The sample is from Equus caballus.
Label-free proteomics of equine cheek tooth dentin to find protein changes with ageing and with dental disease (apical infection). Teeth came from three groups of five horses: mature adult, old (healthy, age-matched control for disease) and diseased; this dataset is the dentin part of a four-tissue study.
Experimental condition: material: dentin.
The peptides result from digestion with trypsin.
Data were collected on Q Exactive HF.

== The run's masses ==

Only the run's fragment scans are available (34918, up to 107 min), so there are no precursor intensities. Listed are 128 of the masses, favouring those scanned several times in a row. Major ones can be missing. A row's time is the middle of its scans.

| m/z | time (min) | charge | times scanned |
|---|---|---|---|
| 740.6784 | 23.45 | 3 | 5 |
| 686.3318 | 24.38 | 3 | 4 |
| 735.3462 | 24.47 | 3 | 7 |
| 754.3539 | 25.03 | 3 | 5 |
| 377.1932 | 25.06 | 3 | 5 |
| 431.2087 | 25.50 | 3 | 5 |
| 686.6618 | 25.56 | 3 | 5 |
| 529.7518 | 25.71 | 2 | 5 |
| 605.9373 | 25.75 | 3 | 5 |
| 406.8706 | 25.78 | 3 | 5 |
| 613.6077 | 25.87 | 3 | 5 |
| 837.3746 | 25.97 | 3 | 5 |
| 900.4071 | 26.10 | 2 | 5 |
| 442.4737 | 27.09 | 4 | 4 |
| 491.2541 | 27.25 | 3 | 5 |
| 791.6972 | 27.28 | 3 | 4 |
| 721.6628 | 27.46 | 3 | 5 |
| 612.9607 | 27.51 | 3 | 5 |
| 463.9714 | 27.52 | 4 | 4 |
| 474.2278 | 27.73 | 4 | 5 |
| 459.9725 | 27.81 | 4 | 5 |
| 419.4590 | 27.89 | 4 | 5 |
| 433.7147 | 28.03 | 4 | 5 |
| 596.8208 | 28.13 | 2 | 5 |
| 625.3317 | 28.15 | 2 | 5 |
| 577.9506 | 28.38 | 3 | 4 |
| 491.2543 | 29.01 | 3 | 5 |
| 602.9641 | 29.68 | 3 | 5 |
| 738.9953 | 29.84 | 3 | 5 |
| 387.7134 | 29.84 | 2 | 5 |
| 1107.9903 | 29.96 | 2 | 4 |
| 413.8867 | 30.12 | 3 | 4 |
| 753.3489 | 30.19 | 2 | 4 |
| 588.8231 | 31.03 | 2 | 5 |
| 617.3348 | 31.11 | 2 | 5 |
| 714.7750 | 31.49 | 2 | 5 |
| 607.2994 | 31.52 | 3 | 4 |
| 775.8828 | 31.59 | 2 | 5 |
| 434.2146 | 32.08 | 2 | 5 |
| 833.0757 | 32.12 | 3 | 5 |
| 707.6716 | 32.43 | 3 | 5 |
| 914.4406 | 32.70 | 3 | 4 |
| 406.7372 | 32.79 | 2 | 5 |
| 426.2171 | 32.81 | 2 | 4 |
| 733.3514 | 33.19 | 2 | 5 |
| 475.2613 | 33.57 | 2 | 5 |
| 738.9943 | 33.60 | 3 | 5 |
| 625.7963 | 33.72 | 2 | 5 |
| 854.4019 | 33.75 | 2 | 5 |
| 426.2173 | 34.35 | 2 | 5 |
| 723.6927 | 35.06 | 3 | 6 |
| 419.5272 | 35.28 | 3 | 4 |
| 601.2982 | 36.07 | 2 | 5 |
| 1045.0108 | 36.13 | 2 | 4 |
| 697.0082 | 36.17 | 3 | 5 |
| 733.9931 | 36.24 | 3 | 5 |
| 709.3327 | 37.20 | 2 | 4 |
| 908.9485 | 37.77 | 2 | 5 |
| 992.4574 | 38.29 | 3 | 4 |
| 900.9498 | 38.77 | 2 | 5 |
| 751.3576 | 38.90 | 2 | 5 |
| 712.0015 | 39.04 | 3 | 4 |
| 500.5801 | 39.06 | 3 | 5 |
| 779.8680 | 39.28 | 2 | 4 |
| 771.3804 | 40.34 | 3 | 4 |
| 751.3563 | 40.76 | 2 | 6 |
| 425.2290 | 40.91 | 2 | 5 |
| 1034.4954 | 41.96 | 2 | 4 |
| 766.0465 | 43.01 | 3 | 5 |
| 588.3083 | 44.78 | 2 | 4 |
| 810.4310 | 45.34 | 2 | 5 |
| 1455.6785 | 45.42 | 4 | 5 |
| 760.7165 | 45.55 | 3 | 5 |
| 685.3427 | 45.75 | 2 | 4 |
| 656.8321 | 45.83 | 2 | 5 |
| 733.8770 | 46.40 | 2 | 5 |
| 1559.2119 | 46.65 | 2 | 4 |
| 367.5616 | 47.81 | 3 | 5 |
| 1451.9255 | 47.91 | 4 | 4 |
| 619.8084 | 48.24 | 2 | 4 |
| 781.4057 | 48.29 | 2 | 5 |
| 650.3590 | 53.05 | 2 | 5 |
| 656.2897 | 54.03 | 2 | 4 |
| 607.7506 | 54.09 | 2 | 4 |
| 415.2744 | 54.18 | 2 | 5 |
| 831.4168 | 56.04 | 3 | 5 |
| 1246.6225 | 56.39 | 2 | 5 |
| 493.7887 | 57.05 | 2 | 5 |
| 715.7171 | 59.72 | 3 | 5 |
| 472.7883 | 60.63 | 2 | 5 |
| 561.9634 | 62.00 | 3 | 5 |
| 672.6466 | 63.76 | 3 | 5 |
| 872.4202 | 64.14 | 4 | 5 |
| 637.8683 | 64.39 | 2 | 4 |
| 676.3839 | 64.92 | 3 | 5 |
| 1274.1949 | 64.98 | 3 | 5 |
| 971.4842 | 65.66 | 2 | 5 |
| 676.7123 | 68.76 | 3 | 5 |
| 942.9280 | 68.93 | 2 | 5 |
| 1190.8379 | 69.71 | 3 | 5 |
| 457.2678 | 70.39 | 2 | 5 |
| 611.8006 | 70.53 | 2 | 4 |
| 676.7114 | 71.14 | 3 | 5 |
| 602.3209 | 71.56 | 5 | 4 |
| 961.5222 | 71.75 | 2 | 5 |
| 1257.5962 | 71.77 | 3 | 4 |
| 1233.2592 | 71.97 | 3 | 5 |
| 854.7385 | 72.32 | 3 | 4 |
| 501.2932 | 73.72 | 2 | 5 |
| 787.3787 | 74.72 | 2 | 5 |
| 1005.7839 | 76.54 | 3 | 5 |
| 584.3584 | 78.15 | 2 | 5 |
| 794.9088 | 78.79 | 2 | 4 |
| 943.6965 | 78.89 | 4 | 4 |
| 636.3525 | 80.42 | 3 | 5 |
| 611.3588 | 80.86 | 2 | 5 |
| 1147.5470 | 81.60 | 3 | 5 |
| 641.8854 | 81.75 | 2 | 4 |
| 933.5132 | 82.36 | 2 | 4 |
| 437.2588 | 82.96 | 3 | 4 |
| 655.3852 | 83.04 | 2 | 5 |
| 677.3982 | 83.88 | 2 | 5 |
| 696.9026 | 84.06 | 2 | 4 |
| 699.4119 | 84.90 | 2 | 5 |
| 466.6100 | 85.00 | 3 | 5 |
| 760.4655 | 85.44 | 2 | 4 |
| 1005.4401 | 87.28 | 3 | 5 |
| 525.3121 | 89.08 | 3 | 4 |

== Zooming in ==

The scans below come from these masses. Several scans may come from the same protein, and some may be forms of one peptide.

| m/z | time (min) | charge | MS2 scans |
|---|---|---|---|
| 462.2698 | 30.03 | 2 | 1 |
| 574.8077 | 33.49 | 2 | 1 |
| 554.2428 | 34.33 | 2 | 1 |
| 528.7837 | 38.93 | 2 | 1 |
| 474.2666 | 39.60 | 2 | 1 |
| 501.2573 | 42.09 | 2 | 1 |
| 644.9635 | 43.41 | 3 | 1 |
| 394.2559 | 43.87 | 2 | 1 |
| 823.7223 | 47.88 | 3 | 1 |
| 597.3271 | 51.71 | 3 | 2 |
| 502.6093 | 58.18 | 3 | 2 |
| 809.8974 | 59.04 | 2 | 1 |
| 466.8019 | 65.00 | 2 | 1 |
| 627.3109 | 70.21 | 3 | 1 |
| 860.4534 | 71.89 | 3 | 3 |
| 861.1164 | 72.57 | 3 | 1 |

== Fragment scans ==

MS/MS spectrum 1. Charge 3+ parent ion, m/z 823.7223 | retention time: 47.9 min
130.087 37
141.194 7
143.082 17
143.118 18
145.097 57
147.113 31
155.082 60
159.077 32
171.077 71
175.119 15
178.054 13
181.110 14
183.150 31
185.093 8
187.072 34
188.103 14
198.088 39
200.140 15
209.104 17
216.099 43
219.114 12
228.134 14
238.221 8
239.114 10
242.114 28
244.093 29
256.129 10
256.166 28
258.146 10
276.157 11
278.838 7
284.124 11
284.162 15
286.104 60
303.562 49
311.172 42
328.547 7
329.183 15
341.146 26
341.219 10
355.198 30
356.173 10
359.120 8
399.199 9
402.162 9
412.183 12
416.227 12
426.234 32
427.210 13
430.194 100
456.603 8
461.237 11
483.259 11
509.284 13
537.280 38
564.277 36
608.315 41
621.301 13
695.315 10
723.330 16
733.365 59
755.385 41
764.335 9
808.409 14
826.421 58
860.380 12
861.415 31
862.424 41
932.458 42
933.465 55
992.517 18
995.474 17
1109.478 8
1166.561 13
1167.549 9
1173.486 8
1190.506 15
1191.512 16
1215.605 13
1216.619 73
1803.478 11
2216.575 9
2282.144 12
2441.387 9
Putative peptide: (cam)-GTLAHAFAPGEGLGGDTHFDNAEK [0.75] or other [0.25]
Peak assignments: 130.087 = y1-NH3 | 147.113 = y1 | 188.103 = a2 | 198.088 = b2-H2O | 216.099 = b2 | 228.134 = internal-GLG | 244.093 = internal-GEG | 258.146 = y2-H2O | 276.157 = y2 | 284.124 = internal-PGE | 311.172 = b3-H2O | 329.183 = b3 | 341.146 = internal-PGEG | 356.173 = internal-HAF | 427.210 = internal-AHAF | 461.237 = y4 | 509.284 = a5 | 537.280 = b5 | 608.315 = b6 | 723.330 = y6 | 755.385 = b7 | 808.409 = b8-H2O | 826.421 = b8 | 860.380 = y7 | 1166.561 = b12 | 1173.486 = y11-NH3 | 1190.506 = y11 | 1191.512 = y11 M+1

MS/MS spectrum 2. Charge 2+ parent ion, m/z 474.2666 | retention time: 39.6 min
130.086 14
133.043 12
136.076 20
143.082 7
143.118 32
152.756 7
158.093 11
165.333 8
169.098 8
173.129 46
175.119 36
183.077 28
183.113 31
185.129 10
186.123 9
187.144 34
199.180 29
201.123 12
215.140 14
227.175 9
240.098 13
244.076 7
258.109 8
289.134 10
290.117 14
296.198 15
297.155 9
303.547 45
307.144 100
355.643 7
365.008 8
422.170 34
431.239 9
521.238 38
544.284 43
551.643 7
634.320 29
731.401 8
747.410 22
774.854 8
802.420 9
Putative peptide: VTLIVDC(cam)K [0.99]
Peak assignments: 130.086 = y1-NH3 | 133.043 = imm C(cam) | 173.129 = a2 | 183.113 = b2-H2O | 187.144 = internal-TL-CO | 199.180 = internal-LI-CO | 201.123 = b2 | 215.140 = internal-TL | 227.175 = internal-LI | 289.134 = y2-H2O | 290.117 = y2-NH3 | 296.198 = b3-H2O | 307.144 = y2 | 422.170 = y3 | 521.238 = y4 | 634.320 = y5 | 747.410 = y6

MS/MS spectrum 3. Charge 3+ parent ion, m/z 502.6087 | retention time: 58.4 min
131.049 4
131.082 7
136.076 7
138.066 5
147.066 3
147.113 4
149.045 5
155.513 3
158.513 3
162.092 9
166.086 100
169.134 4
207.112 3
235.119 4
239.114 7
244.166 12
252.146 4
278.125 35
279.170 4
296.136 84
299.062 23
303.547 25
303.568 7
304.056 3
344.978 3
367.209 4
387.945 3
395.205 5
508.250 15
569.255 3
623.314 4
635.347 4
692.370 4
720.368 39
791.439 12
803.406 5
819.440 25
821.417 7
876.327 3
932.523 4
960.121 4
Putative peptide: SAHPVLDTHGVIIF [0.90]
Peak assignments: 131.082 = a2 | 166.086 = y1 | 235.119 = internal-HP | 239.114 = internal-TH | 278.125 = b3-H2O | 279.170 = y2 | 296.136 = b3 | 395.205 = internal-THGV | 508.250 = b10++ | 692.370 = a7 | 720.368 = b7 | 803.406 = b8-H2O | 821.417 = b8

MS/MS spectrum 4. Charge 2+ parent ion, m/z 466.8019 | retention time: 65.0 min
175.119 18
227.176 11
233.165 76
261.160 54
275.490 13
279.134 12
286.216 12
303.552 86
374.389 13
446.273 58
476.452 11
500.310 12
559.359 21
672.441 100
Putative peptide: FLLLASLR [0.99]
Peak assignments: 175.119 = y1 | 227.176 = internal-LL | 233.165 = a2 | 261.160 = b2 | 446.273 = y4 | 559.359 = y5 | 672.441 = y6

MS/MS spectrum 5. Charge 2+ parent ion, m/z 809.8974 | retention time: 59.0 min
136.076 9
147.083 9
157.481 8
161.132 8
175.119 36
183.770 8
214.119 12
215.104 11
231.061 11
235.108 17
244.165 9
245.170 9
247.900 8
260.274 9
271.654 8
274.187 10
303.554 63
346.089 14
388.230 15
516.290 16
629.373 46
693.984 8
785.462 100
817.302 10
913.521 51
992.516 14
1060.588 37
Putative peptide: GGVN(deam)DN(deam)FQGVLQNVR [0.95]
Peak assignments: 175.119 = y1 | 214.119 = b3 | 215.104 = internal-VN(deam) | 231.061 = internal-N(deam)D | 274.187 = y2 | 346.089 = internal-N(deam)DN(deam) | 388.230 = y3 | 516.290 = y4 | 629.373 = y5 | 785.462 = y7 | 817.302 = b8-NH3 | 913.521 = y8 | 1060.588 = y9

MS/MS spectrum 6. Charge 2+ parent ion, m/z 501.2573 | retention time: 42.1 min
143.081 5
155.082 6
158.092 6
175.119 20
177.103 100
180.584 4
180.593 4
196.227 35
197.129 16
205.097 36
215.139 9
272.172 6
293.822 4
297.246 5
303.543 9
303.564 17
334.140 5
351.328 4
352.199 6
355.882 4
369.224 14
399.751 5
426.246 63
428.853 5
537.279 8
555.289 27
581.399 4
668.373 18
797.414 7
Putative peptide: GFQ(deam)IQ(deam)GPPR [0.99]
Peak assignments: 155.082 = internal-GP | 158.092 = y1-NH3 | 175.119 = y1 | 177.103 = a2 | 205.097 = b2 | 272.172 = y2 | 334.140 = b3 | 352.199 = y3-NH3 | 369.224 = y3 | 426.246 = y4 | 555.289 = y5 | 668.373 = y6 | 797.414 = y7

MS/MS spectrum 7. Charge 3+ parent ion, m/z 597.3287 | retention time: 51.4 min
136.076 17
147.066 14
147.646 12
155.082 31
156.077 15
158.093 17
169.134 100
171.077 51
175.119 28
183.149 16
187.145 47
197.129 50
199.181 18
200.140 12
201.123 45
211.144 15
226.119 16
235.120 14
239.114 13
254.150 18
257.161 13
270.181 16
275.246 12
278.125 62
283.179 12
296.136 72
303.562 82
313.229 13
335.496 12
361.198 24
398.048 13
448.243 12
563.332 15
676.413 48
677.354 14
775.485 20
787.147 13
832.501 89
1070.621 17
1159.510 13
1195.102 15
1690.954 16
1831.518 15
Putative peptide: SAHPVLDTHGVIIFGAR [0.90]
Peak assignments: 158.093 = y1-NH3 | 175.119 = y1 | 270.181 = internal-GVI | 278.125 = b3-H2O | 296.136 = b3 | 563.332 = y5 | 676.413 = y6 | 775.485 = y7 | 832.501 = y8 | 1070.621 = y10

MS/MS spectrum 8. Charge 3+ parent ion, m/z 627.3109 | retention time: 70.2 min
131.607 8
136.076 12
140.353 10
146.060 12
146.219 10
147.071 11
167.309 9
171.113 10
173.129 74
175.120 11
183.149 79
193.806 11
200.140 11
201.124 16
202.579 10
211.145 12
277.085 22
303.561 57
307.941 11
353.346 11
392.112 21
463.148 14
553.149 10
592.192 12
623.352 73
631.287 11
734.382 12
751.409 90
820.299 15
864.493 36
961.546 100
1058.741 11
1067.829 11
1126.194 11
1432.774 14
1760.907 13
Putative peptide: M(ox)EN(deam)AELDVPIQSIFTR [0.99]
Peak assignments: 173.129 = internal-SI-CO | 175.120 = y1 | 183.149 = internal-PI-CO | 201.124 = internal-SI | 211.145 = internal-PI | 277.085 = b2 | 392.112 = b3 | 463.148 = b4 | 592.192 = b5 | 623.352 = y5 | 734.382 = y6-NH3 | 751.409 = y6 | 820.299 = b7 | 864.493 = y7 | 961.546 = y8

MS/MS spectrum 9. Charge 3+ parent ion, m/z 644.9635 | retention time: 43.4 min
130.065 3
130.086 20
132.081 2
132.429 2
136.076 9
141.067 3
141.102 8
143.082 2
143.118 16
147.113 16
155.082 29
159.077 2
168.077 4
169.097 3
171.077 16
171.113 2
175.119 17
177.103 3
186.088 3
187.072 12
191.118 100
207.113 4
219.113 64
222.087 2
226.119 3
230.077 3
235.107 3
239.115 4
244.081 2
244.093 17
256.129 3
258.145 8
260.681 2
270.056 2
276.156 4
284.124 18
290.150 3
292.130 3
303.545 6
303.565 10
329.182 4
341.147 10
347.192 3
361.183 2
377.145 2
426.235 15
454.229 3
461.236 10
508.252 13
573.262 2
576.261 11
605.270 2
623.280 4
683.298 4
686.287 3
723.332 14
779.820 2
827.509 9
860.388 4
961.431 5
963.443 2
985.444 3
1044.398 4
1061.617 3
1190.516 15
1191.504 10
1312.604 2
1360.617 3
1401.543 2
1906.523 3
Putative peptide: AFAPGEGLGGDTHFDNAEK [0.99]
Peak assignments: 130.086 = y1-NH3 | 141.102 = internal-AP-CO | 143.118 = internal-GL-CO | 147.113 = y1 | 155.082 = internal-PG | 159.077 = internal-GE-CO | 169.097 = internal-AP | 171.113 = internal-GL | 186.088 = internal-NA | 187.072 = internal-GE | 191.118 = a2 | 219.113 = b2 | 226.119 = internal-APG | 230.077 = internal-DN | 239.115 = internal-TH | 244.093 = internal-GEG | 258.145 = y2-H2O | 276.156 = y2 | 284.124 = internal-PGE | 290.150 = b3 | 329.182 = y3-H2O | 341.147 = internal-PGEG | 347.192 = y3 | 377.145 = internal-FDN | 454.229 = internal-PGEGL | 461.236 = y4 | 573.262 = b6 | 576.261 = y5 | 723.332 = y6 | 860.388 = y7 | 961.431 = y8 | 1190.516 = y11 | 1360.617 = y13

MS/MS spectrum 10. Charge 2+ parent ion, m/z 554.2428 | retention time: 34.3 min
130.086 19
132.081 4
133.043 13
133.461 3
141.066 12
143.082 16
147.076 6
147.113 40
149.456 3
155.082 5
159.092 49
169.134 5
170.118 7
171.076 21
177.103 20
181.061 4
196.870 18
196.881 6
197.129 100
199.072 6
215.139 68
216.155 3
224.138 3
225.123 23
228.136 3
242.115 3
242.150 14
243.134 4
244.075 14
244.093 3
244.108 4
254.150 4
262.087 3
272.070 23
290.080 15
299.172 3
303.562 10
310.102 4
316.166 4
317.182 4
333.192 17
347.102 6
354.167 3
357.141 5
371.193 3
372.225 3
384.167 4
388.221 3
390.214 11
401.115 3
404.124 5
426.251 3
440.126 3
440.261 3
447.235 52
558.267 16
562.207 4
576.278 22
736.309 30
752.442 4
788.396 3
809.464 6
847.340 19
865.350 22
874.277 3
Putative peptide: ELEC(cam)EGGWK [0.99]
Peak assignments: 130.086 = y1-NH3 | 133.043 = imm C(cam) | 147.113 = y1 | 159.092 = imm W | 215.139 = a2 | 225.123 = b2-H2O | 243.134 = b2 | 244.093 = internal-EGG | 244.108 = internal-GW | 262.087 = internal-EC(cam)-CO | 272.070 = internal-EC(cam)-H2O | 290.080 = internal-EC(cam) | 316.166 = y2-NH3 | 333.192 = y2 | 347.102 = internal-C(cam)EG | 354.167 = b3-H2O | 390.214 = y3 | 404.124 = internal-C(cam)EGG | 447.235 = y4 | 558.267 = y5-H2O | 576.278 = y5 | 736.309 = y6 | 847.340 = y7-H2O | 865.350 = y7

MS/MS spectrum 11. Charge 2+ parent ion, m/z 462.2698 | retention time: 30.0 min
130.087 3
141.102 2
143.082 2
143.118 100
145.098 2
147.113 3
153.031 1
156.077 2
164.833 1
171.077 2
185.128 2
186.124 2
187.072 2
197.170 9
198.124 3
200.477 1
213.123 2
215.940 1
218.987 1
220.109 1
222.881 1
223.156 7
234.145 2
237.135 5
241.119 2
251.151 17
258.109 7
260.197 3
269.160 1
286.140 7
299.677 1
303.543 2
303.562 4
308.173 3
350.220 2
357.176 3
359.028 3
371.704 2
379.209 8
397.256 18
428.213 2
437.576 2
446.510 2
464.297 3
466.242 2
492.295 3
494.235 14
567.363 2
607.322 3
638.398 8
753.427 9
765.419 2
Putative peptide: (cam)-IDAAVHLK [0.90]
Peak assignments: 130.087 = y1-NH3 | 143.082 = internal-AA | 143.118 = a1 | 147.113 = y1 | 187.072 = internal-DA | 223.156 = internal-HL-CO | 237.135 = internal-VH | 251.151 = internal-HL | 258.109 = internal-DAA | 260.197 = y2 | 286.140 = b2 | 308.173 = internal-AVH | 350.220 = internal-VHL | 357.176 = b3 | 379.209 = internal-AAVH | 397.256 = y3 | 428.213 = b4 | 567.363 = y5 | 638.398 = y6 | 753.427 = y7

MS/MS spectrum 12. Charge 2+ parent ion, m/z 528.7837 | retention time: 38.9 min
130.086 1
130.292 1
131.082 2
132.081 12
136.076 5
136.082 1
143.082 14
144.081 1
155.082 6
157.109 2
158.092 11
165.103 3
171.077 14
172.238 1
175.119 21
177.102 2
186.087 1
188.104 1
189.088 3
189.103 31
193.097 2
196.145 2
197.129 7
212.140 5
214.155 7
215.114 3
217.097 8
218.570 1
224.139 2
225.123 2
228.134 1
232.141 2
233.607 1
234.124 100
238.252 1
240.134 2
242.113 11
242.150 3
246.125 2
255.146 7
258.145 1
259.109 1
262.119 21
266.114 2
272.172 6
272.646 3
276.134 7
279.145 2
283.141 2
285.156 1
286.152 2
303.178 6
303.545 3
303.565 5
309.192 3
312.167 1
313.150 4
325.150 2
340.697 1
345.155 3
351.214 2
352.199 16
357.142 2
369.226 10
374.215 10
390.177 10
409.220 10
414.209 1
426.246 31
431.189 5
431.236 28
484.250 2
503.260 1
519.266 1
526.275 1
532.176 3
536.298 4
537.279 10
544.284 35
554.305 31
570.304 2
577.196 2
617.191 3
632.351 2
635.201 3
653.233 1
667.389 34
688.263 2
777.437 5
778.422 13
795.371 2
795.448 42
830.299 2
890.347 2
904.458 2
Compared with scan 6, this peptide measures about 55.05 Da heavier. The peaks in common include scan 6's y1, y2, y3 and y4.
Putative peptide: (cam)-GFQIQGPPR [0.70] or other [0.30]
Peak assignments: 155.082 = internal-GP | 157.109 = y1-H2O | 158.092 = y1-NH3 | 175.119 = y1 | 186.087 = internal-QG | 214.155 = internal-QI-CO | 234.124 = a2 | 242.150 = internal-QI | 255.146 = y2-NH3 | 262.119 = b2 | 272.172 = y2 | 276.134 = internal-FQ | 283.141 = internal-QGP | 351.214 = y3-H2O | 352.199 = y3-NH3 | 369.226 = y3 | 390.177 = b3 | 409.220 = y4-NH3 | 426.246 = y4 | 503.260 = b4 | 537.279 = y5-NH3 | 554.305 = y5 | 667.389 = y6 | 778.422 = y7-NH3 | 795.448 = y7

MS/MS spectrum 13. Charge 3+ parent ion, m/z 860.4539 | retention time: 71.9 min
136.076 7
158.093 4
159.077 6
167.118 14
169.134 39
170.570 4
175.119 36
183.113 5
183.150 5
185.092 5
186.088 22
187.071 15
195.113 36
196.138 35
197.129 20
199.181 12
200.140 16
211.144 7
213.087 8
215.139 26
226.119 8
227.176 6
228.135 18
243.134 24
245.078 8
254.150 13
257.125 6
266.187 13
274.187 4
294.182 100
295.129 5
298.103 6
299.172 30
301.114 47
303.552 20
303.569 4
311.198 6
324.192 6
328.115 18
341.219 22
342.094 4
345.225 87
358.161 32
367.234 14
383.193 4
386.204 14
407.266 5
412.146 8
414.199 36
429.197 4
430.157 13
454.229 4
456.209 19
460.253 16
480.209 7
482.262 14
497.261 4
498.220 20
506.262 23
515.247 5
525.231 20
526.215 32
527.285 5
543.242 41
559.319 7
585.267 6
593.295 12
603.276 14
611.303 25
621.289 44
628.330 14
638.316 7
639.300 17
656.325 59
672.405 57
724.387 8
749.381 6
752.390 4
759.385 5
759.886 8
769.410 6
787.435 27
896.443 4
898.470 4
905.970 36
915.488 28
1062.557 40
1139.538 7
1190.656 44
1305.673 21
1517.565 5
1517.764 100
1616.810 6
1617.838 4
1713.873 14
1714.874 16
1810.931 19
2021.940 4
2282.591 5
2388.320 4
Putative peptide: IEDANLIPPVPDDKFQDLVDAVR [0.99]
Peak assignments: 158.093 = y1-NH3 | 159.077 = internal-DA-CO | 167.118 = internal-PP-CO | 169.134 = internal-PV-CO | 175.119 = y1 | 183.150 = internal-IP-CO | 185.092 = internal-PD-CO | 186.088 = internal-AN | 187.071 = internal-DA | 195.113 = internal-PP | 197.129 = internal-PV | 199.181 = internal-LI-CO | 200.140 = internal-NL-CO | 211.144 = internal-IP | 213.087 = internal-PD | 215.139 = a2 | 227.176 = internal-LI | 228.135 = internal-NL | 243.134 = b2 | 245.078 = internal-ED | 274.187 = y2 | 294.182 = internal-PPV | 299.172 = internal-ANL | 301.114 = internal-DAN | 328.115 = internal-PDD | 341.219 = internal-NLI | 345.225 = y3 | 358.161 = b3 | 407.266 = internal-IPPV | 414.199 = internal-DANL | 429.197 = b4 | 430.157 = internal-EDAN | 456.209 = internal-PDDK | 460.253 = y4 | 506.262 = internal-PPVPD | 515.247 = a5 | 525.231 = b5-H2O | 526.215 = b5-NH3 | 543.242 = b5 | 559.319 = y5 | 603.276 = internal-PDDKF | 621.289 = internal-PPVPDD | 628.330 = a6 | 638.316 = b6-H2O | 639.300 = b6-NH3 | 656.325 = b6 | 672.405 = y6 | 752.390 = b7-NH3 | 759.385 = b14++ | 759.886 = b14++ M+1 | 769.410 = b7 | 787.435 = y7 | 898.470 = y8-NH3 | 905.970 = y16++ | 915.488 = y8 | 1062.557 = y9 | 1190.656 = y10 | 1305.673 = y11 | 1517.764 = b14 | 1616.810 = y14 | 1713.873 = y15 | 1714.874 = y15 M+1 | 1810.931 = y16

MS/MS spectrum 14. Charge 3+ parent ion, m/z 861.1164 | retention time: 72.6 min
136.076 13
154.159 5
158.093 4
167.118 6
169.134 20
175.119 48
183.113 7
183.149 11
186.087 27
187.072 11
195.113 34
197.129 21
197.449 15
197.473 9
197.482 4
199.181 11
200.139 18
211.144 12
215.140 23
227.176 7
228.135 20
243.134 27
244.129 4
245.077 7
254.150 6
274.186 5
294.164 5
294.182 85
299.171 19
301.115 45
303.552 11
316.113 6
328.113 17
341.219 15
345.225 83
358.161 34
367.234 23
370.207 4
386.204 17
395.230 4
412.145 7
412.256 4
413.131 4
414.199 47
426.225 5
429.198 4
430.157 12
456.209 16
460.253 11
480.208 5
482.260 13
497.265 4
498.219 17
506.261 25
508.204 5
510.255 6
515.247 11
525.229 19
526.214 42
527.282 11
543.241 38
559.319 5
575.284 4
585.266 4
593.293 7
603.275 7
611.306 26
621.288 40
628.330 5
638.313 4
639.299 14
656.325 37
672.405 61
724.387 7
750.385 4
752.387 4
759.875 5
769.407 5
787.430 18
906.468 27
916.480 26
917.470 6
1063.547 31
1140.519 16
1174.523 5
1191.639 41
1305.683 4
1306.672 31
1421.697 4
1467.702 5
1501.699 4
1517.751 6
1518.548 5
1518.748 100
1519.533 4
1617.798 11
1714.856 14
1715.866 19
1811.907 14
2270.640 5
Putative peptide: IEDANLIPPVPDDKFQ(deam)DLVDAVR as its M+1 isotope [0.90]
Peak assignments: 158.093 = y1-NH3 | 167.118 = internal-PP-CO | 169.134 = internal-PV-CO | 175.119 = y1 | 183.149 = internal-IP-CO | 186.087 = internal-AN | 187.072 = internal-DA | 195.113 = internal-PP | 197.129 = internal-PV | 199.181 = internal-LI-CO | 200.139 = internal-NL-CO | 211.144 = internal-IP | 215.140 = a2 | 227.176 = internal-LI | 228.135 = internal-NL | 243.134 = b2 | 244.129 = internal-DK | 245.077 = internal-ED | 274.186 = y2 | 294.182 = internal-PPV | 299.171 = internal-ANL | 301.115 = internal-DAN | 316.113 = internal-EDA | 328.113 = internal-PDD | 341.219 = internal-NLI | 345.225 = y3 | 358.161 = b3 | 412.256 = internal-ANLI | 414.199 = internal-DANL | 429.198 = b4 | 430.157 = internal-EDAN | 456.209 = internal-PDDK | 460.253 = y4 | 506.261 = internal-PPVPD | 515.247 = a5 | 525.229 = b5-H2O | 526.214 = b5-NH3 | 543.241 = b5 | 559.319 = y5 | 603.275 = internal-PDDKF | 621.288 = internal-PPVPDD | 628.330 = a6 | 638.313 = b6-H2O | 639.299 = b6-NH3 | 656.325 = b6 | 672.405 = y6 | 750.385 = b14-H2O++ | 752.387 = b7-NH3 | 759.875 = y13++ | 769.407 = b7 | 787.430 = y7 | 906.468 = y16++ | 916.480 = y8 | 1063.547 = y9 | 1191.639 = y10 | 1306.672 = y11 | 1421.697 = y12 | 1501.699 = y13-NH3 | 1518.748 = y13 | 1617.798 = y14 | 1714.856 = y15 | 1715.866 = y15 M+1 | 1811.907 = y16

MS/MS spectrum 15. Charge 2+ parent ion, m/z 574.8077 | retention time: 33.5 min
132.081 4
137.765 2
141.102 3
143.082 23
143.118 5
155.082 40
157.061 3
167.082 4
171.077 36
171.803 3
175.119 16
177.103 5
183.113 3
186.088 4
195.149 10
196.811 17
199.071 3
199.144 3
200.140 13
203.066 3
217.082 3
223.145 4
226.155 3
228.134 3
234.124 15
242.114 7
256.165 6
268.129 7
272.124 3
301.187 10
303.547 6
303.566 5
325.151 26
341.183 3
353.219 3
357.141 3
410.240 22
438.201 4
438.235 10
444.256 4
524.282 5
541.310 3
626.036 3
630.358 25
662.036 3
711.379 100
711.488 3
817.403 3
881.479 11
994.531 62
Putative peptide: GPP(ox)GIP(ox)GPP(ox)GVR [0.75] or other [0.25]
Peak assignments: 143.082 = internal-P(ox)G-CO | 155.082 = b2 | 171.077 = internal-P(ox)G | 175.119 = y1 | 268.129 = b3 | 325.151 = b4 | 341.183 = internal-GIP(ox)G | 410.240 = a5 | 438.201 = internal-P(ox)GPP(ox)G | 438.235 = b5 | 444.256 = y4 | 524.282 = y5-NH3 | 541.310 = y5 | 711.379 = y7 | 881.479 = y9 | 994.531 = y10

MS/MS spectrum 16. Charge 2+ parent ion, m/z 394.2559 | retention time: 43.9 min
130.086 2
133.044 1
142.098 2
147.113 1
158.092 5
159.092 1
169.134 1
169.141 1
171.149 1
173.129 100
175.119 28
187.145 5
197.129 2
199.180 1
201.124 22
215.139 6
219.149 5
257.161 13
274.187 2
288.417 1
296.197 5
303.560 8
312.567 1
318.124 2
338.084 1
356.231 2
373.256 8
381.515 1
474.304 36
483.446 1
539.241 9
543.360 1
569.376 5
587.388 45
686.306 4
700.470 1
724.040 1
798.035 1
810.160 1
Putative peptide: SLLTVVR [0.99]
Peak assignments: 158.092 = y1-NH3 | 173.129 = a2 | 175.119 = y1 | 187.145 = internal-LT-CO | 197.129 = internal-LT-H2O | 201.124 = b2 | 215.139 = internal-LT | 257.161 = y2-NH3 | 274.187 = y2 | 296.197 = b3-H2O | 356.231 = y3-NH3 | 373.256 = y3 | 474.304 = y4 | 569.376 = y5-H2O | 587.388 = y5 | 700.470 = y6

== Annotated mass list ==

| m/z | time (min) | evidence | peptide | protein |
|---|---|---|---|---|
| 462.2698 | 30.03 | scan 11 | (cam)-IDAAVHLK | MMP20 |
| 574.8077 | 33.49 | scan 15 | GPP(ox)GIP(ox)GPP(ox)GVR (uncertain) | COL11A2, if the peptide is right |
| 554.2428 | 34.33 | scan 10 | ELEC(cam)EGGWK | COL11A2 |
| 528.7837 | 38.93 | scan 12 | (cam)-GFQIQGPPR (uncertain) | MMP20, if the peptide is right |
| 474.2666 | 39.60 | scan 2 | VTLIVDC(cam)K | COL11A2 |
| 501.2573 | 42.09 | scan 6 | GFQ(deam)IQ(deam)GPPR | MMP20 |
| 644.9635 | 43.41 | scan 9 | AFAPGEGLGGDTHFDNAEK | MMP20 |
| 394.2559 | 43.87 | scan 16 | SLLTVVR | COL11A2 |
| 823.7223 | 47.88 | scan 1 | (cam)-GTLAHAFAPGEGLGGDTHFDNAEK (uncertain) | MMP20, if the peptide is right |
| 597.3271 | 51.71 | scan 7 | SAHPVLDTHGVIIFGAR | COL11A2 |
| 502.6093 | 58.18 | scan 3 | SAHPVLDTHGVIIF | COL11A2 |
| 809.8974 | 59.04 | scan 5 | GGVN(deam)DN(deam)FQGVLQNVR | THBS1 |
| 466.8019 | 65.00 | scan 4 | FLLLASLR | THBS1 |
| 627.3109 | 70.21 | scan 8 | M(ox)EN(deam)AELDVPIQSIFTR | THBS1 |
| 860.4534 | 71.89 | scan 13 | IEDANLIPPVPDDKFQDLVDAVR | THBS1 |
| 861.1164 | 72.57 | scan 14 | IEDANLIPPVPDDKFQ(deam)DLVDAVR as its M+1 isotope | THBS1 |

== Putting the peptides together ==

- Scans 2, 3, 7, 10 and 16: 5 peptides of Collagen alpha-2(XI) chain (COL11A2, A0A9L0SVZ6). These scans cover residues 85-91, 161-168, 178-194 and 225-233 of its 1794 residues. Scan 15 may belong here too.
- Scans 4, 5, 8, 13 and 14: 4 peptides of Thrombospondin-1 (THBS1, F6YR34). These scans cover residues 47-69, 74-81, 160-175 and 188-202 of its 1156 residues.
- Scans 6, 9 and 11: 3 peptides of Matrix metallopeptidase 20 (MMP20, F7BFH0). These scans cover residues 192-210, 372-380 and 394-401 of its 483 residues. Scans 1 and 12 may belong here too.